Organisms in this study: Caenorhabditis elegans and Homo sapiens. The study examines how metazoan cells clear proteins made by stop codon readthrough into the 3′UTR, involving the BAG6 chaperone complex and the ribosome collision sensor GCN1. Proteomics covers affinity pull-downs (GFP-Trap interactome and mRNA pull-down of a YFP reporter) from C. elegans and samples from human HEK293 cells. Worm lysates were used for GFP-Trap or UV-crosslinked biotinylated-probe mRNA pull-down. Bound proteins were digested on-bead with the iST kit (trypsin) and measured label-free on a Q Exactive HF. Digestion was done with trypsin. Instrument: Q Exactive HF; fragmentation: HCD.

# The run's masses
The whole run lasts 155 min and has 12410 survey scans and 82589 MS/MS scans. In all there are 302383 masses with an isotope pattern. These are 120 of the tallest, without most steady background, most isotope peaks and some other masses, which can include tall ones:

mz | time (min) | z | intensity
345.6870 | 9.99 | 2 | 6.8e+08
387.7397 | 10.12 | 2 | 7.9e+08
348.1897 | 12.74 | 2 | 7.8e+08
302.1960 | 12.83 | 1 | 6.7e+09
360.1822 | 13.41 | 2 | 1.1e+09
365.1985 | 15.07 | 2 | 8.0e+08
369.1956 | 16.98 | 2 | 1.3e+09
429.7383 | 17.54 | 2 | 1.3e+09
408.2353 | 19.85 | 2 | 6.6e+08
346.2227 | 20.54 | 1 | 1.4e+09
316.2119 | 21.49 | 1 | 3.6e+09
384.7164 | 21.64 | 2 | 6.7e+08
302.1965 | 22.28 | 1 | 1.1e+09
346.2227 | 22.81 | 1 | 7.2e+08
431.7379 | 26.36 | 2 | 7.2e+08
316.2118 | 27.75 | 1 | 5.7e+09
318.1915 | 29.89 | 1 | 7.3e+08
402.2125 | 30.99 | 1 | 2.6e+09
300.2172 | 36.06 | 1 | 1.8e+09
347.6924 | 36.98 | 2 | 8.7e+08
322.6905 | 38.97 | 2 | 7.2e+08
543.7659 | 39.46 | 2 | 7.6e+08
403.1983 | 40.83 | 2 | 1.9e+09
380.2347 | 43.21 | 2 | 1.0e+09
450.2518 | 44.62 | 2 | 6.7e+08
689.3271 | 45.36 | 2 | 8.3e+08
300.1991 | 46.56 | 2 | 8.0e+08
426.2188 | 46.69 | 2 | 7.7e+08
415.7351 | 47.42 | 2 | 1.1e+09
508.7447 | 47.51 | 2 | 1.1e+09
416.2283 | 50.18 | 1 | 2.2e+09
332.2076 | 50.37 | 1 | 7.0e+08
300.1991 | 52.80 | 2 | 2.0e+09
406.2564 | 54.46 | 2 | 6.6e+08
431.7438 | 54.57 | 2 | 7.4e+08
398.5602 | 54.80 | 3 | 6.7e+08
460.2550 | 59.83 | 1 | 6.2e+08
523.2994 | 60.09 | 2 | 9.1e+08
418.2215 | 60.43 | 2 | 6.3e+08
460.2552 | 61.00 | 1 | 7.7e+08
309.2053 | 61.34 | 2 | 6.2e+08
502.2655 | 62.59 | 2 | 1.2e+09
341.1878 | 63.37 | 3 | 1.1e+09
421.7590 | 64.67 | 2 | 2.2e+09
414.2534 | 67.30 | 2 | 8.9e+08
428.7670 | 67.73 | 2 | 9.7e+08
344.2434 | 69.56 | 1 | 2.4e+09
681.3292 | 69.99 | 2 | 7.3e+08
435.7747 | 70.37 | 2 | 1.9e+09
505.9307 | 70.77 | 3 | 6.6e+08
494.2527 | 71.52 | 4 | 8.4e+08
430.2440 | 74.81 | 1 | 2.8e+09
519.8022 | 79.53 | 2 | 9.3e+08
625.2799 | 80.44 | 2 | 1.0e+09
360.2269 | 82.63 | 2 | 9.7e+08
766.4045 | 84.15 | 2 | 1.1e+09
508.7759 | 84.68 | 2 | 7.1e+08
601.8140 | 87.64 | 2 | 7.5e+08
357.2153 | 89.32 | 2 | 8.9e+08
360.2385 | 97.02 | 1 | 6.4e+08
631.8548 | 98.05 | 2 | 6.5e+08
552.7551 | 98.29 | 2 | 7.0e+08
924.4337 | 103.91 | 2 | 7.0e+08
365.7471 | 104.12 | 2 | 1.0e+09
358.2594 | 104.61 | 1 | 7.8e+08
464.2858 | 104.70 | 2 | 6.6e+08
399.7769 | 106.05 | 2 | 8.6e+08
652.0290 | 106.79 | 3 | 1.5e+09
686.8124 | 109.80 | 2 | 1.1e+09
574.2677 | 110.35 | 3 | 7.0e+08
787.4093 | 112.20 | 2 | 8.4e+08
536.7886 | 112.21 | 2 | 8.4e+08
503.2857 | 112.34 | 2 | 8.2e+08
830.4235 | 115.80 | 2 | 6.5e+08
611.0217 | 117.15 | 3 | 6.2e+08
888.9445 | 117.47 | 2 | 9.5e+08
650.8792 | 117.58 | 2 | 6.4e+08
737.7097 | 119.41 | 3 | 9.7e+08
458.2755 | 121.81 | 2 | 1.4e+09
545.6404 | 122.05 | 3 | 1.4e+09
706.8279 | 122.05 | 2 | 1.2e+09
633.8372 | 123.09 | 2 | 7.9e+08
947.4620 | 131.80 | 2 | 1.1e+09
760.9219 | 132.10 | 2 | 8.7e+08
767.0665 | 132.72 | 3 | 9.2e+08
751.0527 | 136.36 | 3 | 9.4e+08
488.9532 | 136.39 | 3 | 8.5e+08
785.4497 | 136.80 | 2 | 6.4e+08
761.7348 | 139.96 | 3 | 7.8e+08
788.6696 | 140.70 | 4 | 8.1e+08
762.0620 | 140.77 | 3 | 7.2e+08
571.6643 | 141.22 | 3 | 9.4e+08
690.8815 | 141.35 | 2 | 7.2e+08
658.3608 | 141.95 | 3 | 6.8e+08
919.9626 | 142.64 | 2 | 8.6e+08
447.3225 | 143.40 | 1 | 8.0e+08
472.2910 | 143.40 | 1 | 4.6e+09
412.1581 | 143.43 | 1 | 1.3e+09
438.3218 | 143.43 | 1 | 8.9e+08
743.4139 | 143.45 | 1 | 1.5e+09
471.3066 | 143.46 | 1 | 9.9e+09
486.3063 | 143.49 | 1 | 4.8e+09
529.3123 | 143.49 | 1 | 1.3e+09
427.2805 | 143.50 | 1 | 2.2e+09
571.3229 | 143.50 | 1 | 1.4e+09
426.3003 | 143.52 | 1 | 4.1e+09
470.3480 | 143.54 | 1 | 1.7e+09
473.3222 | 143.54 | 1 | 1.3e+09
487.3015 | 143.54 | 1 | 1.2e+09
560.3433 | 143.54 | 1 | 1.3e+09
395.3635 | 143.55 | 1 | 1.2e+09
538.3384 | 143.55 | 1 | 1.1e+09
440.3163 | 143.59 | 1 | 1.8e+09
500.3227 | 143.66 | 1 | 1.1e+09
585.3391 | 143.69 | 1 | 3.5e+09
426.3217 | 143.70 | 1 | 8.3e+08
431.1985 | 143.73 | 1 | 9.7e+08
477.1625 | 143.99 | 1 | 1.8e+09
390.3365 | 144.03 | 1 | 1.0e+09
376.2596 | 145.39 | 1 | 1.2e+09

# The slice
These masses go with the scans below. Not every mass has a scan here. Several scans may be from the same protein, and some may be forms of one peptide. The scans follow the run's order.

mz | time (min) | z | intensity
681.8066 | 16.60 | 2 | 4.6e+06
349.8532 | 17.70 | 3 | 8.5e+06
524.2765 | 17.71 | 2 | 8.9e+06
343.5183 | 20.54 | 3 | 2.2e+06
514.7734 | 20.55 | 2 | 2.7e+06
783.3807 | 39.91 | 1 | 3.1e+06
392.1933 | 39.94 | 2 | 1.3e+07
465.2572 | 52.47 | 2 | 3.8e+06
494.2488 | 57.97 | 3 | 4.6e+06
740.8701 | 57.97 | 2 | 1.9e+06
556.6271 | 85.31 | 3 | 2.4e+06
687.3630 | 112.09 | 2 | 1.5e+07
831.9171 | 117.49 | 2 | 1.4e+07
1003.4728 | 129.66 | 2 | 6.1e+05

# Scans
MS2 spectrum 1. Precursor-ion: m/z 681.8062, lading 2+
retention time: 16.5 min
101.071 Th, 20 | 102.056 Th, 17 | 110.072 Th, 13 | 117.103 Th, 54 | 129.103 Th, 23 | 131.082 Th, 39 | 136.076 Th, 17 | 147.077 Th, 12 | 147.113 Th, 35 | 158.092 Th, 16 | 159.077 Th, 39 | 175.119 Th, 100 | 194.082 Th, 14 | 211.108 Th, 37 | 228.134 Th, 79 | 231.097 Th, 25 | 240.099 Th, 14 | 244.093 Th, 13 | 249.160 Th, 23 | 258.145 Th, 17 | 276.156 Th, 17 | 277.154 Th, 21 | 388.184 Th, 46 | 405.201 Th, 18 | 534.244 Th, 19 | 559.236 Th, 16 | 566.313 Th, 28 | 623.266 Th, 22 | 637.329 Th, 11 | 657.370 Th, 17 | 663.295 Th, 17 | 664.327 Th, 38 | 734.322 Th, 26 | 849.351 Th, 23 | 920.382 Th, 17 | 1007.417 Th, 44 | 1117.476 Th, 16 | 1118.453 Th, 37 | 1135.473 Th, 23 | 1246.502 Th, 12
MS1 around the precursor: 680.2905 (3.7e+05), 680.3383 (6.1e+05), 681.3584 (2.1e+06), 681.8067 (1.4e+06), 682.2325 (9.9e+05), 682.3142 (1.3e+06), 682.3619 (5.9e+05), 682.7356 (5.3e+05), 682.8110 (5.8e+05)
Match: VQQSADAEEEEK
Reliability: almost certain, 99%
Source protein: Geranylgeranyl transferase type-2 subunit alpha (CELE_M57.2, Q9TYY0)
Ion assignments:
- immonium Q, 101.071
- immonium E, 102.056
- y1-H2O, 129.103
- int. SA-CO, 131.082
- y1, 147.113
- int. SA, 159.077
- b2-NH3, 211.108
- b2, 228.134
- y2-H2O, 258.145
- y2, 276.156
- y3, 405.201
- y4, 534.244
- y10-H2O++, 559.236
- y11-H2O++, 623.266
- y5, 663.295
- y6, 734.322
- y7, 849.351
- y8, 920.382
- y9, 1007.417
- y10-H2O, 1117.476
- y10-NH3, 1118.453
- y10, 1135.473
- y11-NH3, 1246.502

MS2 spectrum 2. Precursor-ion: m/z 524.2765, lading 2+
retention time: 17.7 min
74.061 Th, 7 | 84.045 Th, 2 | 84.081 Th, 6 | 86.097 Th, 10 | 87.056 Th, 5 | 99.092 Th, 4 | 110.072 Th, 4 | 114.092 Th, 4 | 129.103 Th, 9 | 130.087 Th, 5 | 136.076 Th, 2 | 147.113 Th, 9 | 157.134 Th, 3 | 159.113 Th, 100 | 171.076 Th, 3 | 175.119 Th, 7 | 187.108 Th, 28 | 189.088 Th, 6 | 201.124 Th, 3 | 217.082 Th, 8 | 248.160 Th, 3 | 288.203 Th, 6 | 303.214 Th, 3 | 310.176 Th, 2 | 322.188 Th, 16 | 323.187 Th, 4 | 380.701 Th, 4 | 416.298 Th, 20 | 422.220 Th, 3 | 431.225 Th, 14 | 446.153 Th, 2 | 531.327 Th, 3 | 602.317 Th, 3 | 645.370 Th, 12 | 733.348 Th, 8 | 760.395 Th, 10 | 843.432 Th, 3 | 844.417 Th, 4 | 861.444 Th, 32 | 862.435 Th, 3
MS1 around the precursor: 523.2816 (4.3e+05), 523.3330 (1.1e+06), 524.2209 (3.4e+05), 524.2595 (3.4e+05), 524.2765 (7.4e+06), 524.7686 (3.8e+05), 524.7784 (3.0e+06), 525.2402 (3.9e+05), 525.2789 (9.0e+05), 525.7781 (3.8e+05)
Match: SVTDNDIRK
Reliability: almost certain, 99%
Source protein: Transitional endoplasmic reticulum ATPase homolog 1 (cdc-48.1, P54811) (or a close relative)
Ion assignments:
- immonium T, 74.061
- immonium K-NH3, 84.081
- immonium L/I, 86.097
- immonium N, 87.056
- y1-H2O, 129.103
- y1-NH3, 130.087
- y1, 147.113
- a2, 159.113
- b2, 187.108
- int. TD-CO, 189.088
- int. VT, 201.124
- int. TD, 217.082
- y2, 303.214
- y5++, 323.187
- y6++, 380.701
- y3, 416.298
- y7-H2O++, 422.220
- y7++, 431.225
- int. TDND, 446.153
- y4, 531.327
- y5, 645.370
- y6, 760.395
- y7-H2O, 843.432
- y7-NH3, 844.417
- y7, 861.444

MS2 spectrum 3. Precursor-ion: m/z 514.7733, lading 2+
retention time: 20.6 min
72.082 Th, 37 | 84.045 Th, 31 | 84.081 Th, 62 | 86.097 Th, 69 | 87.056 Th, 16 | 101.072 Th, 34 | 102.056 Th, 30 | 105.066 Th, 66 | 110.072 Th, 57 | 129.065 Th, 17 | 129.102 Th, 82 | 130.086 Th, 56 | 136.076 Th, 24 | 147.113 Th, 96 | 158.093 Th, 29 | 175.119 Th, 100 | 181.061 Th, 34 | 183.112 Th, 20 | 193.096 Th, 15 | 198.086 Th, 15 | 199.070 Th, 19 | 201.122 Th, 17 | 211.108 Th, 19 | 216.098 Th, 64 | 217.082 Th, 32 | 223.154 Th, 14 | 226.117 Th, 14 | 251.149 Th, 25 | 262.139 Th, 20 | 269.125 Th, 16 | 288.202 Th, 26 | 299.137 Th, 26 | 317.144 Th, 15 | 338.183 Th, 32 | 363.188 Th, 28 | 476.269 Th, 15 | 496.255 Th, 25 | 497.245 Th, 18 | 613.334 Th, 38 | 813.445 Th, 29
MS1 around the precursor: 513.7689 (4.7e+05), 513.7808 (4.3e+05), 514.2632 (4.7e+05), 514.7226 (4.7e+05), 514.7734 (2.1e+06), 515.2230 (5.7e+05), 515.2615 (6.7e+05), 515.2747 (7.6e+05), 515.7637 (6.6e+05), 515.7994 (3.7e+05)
Match: SQTVHITDK
Reliability: almost certain, 99%
Source protein: Nuclear Pore complex Protein (npp-3, Q21436)
Ion assignments:
- immonium V, 72.082
- immonium Q-NH3, 84.045
- immonium K-NH3, 84.081
- immonium L/I, 86.097
- immonium Q, 101.072
- immonium H, 110.072
- y1-H2O, 129.102
- y1-NH3, 130.086
- y1, 147.113
- int. TV-H2O, 183.112
- b2-H2O, 198.086
- b2-NH3, 199.070
- int. TV, 201.122
- b2, 216.098
- int. TD, 217.082
- int. HI-CO, 223.154
- int. HI, 251.149
- y2, 262.139
- b3-H2O, 299.137
- b3, 317.144
- int. TVH, 338.183
- y3, 363.188
- y4, 476.269
- y5, 613.334
- y7, 813.445

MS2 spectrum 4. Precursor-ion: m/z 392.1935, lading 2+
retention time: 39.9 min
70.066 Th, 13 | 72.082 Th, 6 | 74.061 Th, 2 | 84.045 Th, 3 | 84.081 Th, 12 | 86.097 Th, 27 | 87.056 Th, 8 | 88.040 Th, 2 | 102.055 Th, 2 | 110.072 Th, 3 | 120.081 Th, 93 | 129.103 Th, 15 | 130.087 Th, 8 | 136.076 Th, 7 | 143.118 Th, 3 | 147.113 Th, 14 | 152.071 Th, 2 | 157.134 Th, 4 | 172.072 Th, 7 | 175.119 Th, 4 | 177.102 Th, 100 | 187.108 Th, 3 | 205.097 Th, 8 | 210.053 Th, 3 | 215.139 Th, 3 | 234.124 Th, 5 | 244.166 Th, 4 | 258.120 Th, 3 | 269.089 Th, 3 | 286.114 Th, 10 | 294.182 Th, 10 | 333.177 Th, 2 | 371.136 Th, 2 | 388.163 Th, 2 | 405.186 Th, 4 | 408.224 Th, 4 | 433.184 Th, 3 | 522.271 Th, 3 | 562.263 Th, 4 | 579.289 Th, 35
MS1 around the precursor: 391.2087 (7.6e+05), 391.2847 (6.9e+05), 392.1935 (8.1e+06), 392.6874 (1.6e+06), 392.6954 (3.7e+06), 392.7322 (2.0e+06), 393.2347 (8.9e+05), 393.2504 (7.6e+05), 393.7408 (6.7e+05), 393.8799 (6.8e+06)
Match: GFGNNFK
Reliability: highly likely, 90%
Source protein: Transitional endoplasmic reticulum ATPase homolog 1 (cdc-48.1, P54811) (or a close relative)
Ion assignments:
- immonium K-NH3, 84.081
- immonium N, 87.056
- immonium F, 120.081
- y1-H2O, 129.103
- y1-NH3, 130.087
- y1, 147.113
- int. GN, 172.072
- a2, 177.102
- b2, 205.097
- a3, 234.124
- int. GNN, 286.114
- y2, 294.182
- y3, 408.224
- int. FGNN, 433.184
- y4, 522.271
- y5-NH3, 562.263
- y5, 579.289

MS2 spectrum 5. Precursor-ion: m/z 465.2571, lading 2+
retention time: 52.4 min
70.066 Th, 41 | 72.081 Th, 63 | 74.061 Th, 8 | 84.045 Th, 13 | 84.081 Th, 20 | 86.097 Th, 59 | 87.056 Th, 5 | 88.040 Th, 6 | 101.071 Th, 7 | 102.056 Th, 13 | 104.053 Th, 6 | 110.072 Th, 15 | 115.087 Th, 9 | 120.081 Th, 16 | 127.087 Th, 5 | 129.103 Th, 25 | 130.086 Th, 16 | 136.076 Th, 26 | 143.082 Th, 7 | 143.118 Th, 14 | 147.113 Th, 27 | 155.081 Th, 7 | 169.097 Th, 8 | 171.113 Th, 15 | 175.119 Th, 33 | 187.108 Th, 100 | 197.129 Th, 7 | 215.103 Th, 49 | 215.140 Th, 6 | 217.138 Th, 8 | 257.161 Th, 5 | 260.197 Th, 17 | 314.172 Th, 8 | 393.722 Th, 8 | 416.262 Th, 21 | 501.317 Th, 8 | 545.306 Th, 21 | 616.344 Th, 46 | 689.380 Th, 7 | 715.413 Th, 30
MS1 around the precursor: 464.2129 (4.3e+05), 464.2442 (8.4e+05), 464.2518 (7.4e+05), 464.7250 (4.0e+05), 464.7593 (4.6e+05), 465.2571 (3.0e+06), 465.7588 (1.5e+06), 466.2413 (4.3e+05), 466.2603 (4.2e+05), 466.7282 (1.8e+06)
Match: DVVAEAAVR
Reliability: almost certain, 99%
Source protein: Uncharacterized protein T19C3.4 (T19C3.4, Q10010)
Ion assignments:
- immonium V, 72.081
- immonium E-H2O, 84.045
- a1, 88.040
- immonium E, 102.056
- int. AA-CO, 115.087
- int. AA, 143.082
- int. VA-CO, 143.118
- int. VA, 171.113
- y1, 175.119
- a2, 187.108
- b2, 215.103
- y2-NH3, 257.161
- b3, 314.172
- y4, 416.262
- y5, 545.306
- y6, 616.344
- y7, 715.413

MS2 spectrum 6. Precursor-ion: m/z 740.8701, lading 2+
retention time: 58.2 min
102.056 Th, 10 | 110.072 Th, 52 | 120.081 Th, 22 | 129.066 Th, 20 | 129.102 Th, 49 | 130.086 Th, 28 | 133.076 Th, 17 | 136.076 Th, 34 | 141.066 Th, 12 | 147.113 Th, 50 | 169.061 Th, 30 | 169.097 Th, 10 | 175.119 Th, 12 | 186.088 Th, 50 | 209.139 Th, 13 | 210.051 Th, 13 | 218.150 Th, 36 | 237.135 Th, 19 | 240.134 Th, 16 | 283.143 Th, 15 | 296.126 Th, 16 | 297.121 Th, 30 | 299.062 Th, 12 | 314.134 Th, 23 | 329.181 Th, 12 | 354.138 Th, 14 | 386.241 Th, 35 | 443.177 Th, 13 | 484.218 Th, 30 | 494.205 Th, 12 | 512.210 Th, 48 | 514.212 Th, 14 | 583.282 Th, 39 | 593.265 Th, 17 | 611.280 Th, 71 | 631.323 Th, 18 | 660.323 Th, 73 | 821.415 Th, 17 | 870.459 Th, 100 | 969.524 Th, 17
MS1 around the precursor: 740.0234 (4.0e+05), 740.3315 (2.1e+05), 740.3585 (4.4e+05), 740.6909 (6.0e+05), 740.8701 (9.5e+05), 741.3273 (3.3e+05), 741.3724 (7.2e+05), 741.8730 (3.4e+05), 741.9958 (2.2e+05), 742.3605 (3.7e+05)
Match: GTSEHVPLPTDEAK
Reliability: highly likely, 90%
Source protein: Sodium- and chloride-dependent betaine transporter (snf-3, G5EBN9)
Ion assignments:
- immonium E, 102.056
- immonium H, 110.072
- y1-H2O, 129.102
- y1-NH3, 130.086
- b2-H2O, 141.066
- y1, 147.113
- int. HV-CO, 209.139
- y2, 218.150
- int. HV, 237.135
- int. PTD-H2O, 296.126
- int. PTD, 314.134
- y3-H2O, 329.181
- int. SEH, 354.138
- int. PTDE, 443.177
- a5, 484.218
- b5-H2O, 494.205
- b5, 512.210
- int. PTDEA, 514.212
- a6, 583.282
- b6-H2O, 593.265
- b6, 611.280
- y6, 660.323
- b8, 821.415
- y8, 870.459
- y9, 969.524

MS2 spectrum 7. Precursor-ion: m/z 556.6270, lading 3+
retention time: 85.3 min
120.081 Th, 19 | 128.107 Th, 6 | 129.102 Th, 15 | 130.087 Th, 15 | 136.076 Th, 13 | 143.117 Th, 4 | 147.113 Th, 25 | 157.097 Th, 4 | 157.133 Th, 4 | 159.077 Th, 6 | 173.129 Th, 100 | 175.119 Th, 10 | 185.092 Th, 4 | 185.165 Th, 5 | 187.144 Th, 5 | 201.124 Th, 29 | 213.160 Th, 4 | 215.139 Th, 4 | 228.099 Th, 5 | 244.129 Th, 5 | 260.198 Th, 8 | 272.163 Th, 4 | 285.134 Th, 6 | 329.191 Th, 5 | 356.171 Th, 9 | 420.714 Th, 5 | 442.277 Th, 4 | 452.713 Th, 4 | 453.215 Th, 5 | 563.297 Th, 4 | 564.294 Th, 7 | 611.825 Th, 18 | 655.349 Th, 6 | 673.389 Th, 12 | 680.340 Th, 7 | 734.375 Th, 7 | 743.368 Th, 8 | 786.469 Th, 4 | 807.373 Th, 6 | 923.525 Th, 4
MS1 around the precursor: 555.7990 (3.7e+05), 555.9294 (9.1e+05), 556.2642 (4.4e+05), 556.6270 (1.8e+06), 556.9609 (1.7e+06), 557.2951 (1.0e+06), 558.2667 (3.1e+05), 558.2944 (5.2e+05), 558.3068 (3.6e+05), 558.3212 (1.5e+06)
Match: SIASSPSDHLGIENIK
Reliability: almost certain, 99%
Source protein: Nuclear Pore complex Protein (npp-3, Q21436)
Ion assignments:
- y1-H2O, 129.102
- y1-NH3, 130.087
- y1, 147.113
- int. SP-CO, 157.097
- int. AS, 159.077
- a2, 173.129
- int. SP, 185.092
- b2, 201.124
- y2, 260.198
- b3, 272.163
- y10++, 563.297
- y11++, 611.825
- y12++, 655.349
- y6, 673.389
- y14++, 734.375
- y7, 786.469
- y8, 923.525

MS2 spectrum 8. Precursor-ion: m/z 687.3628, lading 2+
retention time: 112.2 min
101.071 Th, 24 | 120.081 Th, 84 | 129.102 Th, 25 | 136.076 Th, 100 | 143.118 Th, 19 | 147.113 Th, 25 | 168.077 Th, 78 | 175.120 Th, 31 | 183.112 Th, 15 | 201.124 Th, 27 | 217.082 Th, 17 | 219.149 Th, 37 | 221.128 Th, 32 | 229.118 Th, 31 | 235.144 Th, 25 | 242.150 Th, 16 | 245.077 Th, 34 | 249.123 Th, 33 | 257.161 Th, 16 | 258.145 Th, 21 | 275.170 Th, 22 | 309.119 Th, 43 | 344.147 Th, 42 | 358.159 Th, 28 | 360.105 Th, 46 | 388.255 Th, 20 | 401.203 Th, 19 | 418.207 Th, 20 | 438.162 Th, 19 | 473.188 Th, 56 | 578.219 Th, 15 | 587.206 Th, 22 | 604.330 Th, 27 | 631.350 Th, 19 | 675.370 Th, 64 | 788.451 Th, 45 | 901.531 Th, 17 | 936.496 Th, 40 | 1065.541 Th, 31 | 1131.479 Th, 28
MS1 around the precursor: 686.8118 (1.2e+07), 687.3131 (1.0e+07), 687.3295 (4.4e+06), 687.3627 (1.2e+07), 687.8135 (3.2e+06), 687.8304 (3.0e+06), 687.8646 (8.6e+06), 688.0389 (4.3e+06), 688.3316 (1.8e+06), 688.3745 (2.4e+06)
Match: IDDELIASELQK
Reliability: almost certain, 99%
Source protein: Geranylgeranyl transferase type-2 subunit alpha (CELE_M57.2, Q9TYY0)
Ion assignments:
- immonium Q, 101.071
- y1-H2O, 129.102
- y1, 147.113
- a2, 201.124
- b2, 229.118
- y2-H2O, 257.161
- y2-NH3, 258.145
- y2, 275.170
- b3, 344.147
- int. DEL, 358.159
- int. DDE, 360.105
- y3, 388.255
- int. IASE, 401.203
- b4, 473.188
- y5, 604.330
- y6, 675.370
- y7, 788.451
- y8, 901.531

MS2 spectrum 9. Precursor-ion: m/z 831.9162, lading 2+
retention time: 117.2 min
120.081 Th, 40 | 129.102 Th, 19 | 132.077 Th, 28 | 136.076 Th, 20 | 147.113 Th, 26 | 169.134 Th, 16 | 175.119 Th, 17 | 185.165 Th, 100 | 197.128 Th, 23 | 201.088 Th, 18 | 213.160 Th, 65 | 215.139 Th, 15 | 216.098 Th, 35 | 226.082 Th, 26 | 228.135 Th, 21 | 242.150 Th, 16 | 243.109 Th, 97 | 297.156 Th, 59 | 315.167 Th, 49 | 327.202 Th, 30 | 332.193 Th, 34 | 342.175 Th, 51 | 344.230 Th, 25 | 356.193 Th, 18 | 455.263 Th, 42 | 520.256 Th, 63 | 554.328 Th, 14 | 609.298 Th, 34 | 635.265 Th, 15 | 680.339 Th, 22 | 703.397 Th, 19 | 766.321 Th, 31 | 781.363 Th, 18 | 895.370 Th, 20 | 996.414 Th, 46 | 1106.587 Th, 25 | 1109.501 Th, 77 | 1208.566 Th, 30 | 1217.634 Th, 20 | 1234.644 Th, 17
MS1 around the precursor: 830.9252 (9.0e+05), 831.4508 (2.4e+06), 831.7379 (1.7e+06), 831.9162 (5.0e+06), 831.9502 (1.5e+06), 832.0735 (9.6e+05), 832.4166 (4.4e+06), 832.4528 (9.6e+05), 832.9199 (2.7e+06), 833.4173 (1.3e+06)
Match: VINQVLTEMDGMNAK
Reliability: almost certain, 99%
Source protein: Transitional endoplasmic reticulum ATPase homolog 1 (cdc-48.1, P54811) (or a close relative)
Ion assignments:
- y1-H2O, 129.102
- y1, 147.113
- a2, 185.165
- int. LT-H2O, 197.128
- b2, 213.160
- int. LT, 215.139
- int. IN, 228.135
- int. NQ, 243.109
- y3-NH3, 315.167
- b3, 327.202
- y3, 332.193
- int. NQV, 342.175
- int. INQ, 356.193
- b4, 455.263
- y5, 520.256
- b5, 554.328
- y7, 766.321
- y8, 895.370
- y9, 996.414
- y10, 1109.501
- y11, 1208.566

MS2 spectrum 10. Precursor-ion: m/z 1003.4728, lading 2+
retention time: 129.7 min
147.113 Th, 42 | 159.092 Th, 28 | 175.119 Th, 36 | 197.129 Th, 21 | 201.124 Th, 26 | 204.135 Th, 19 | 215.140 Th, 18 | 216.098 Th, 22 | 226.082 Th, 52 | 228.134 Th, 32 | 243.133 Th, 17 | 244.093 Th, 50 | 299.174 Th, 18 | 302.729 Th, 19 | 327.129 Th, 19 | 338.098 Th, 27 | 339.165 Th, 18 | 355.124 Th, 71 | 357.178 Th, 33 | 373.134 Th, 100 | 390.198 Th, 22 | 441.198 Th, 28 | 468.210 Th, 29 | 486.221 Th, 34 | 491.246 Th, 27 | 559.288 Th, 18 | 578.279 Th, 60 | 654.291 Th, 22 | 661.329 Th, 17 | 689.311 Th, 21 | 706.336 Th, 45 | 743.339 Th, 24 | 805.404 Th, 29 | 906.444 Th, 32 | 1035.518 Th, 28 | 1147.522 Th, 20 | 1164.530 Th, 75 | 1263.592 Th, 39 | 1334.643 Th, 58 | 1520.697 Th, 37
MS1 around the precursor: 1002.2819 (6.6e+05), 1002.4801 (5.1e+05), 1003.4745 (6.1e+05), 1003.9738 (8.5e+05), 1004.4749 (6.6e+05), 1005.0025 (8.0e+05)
Match: ENELWAVEETVQSTNEK
Reliability: almost certain, 99%
Source protein: Nose resistant-to-fluoxetine protein N-terminal domain-containing protein (oac-6, O45282)
Ion assignments:
- y1, 147.113
- immonium W, 159.092
- int. TV, 201.124
- int. EL-CO, 215.140
- a2, 216.098
- b2-H2O, 226.082
- int. VQ, 228.134
- int. EL, 243.133
- b2, 244.093
- int. NEL-H2O, 339.165
- b3-H2O, 355.124
- int. NEL, 357.178
- b3, 373.134
- y3, 390.198
- b4-H2O, 468.210
- b4, 486.221
- y4, 491.246
- y5, 578.279
- b5-H2O, 654.291
- y6-NH3, 689.311
- y6, 706.336
- b6, 743.339
- y7, 805.404
- y8, 906.444
- y10-NH3, 1147.522
- y10, 1164.530
- y11, 1263.592
- y12, 1334.643
- y13, 1520.697

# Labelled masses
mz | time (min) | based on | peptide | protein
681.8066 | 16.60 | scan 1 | VQQSADAEEEEK | Geranylgeranyl transferase type-2 subunit alpha (Q9TYY0)
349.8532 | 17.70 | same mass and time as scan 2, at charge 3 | SVTDNDIRK | cdc-48.1 (or a close relative)
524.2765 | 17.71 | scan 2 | SVTDNDIRK | cdc-48.1 (or a close relative)
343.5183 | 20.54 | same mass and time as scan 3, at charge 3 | SQTVHITDK | npp-3
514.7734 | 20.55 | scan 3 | SQTVHITDK | npp-3
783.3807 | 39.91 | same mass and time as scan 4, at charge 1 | GFGNNFK | cdc-48.1 (or a close relative)
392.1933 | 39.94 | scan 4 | GFGNNFK | cdc-48.1 (or a close relative)
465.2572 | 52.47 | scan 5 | DVVAEAAVR | T19C3.4
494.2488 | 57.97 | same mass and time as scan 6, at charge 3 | GTSEHVPLPTDEAK | snf-3
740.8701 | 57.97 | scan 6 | GTSEHVPLPTDEAK | snf-3
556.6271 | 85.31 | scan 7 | SIASSPSDHLGIENIK | npp-3
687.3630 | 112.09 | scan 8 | IDDELIASELQK | Geranylgeranyl transferase type-2 subunit alpha (Q9TYY0)
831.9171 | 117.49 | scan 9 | VINQVLTEMDGMNAK | cdc-48.1 (or a close relative)
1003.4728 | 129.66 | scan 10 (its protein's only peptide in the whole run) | ENELWAVEETVQSTNEK | oac-6 (rests on one peptide)

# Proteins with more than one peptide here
- Scans 1 and 8: 2 peptides of Geranylgeranyl transferase type-2 subunit alpha (CELE_M57.2, Q9TYY0). These scans cover residues 83-94 and 218-229 of its 580 residues.
- Scans 2, 4 and 9: 3 peptides of Transitional endoplasmic reticulum ATPase homolog 1 (cdc-48.1, P54811). These scans cover residues 607-621, 757-765 and 778-784 of its 809 residues. Each could also come from a close relative.
- Scans 3 and 7: 2 peptides of Nuclear Pore complex Protein (npp-3, Q21436). These scans cover residues 301-316 and 400-408 of its 1696 residues.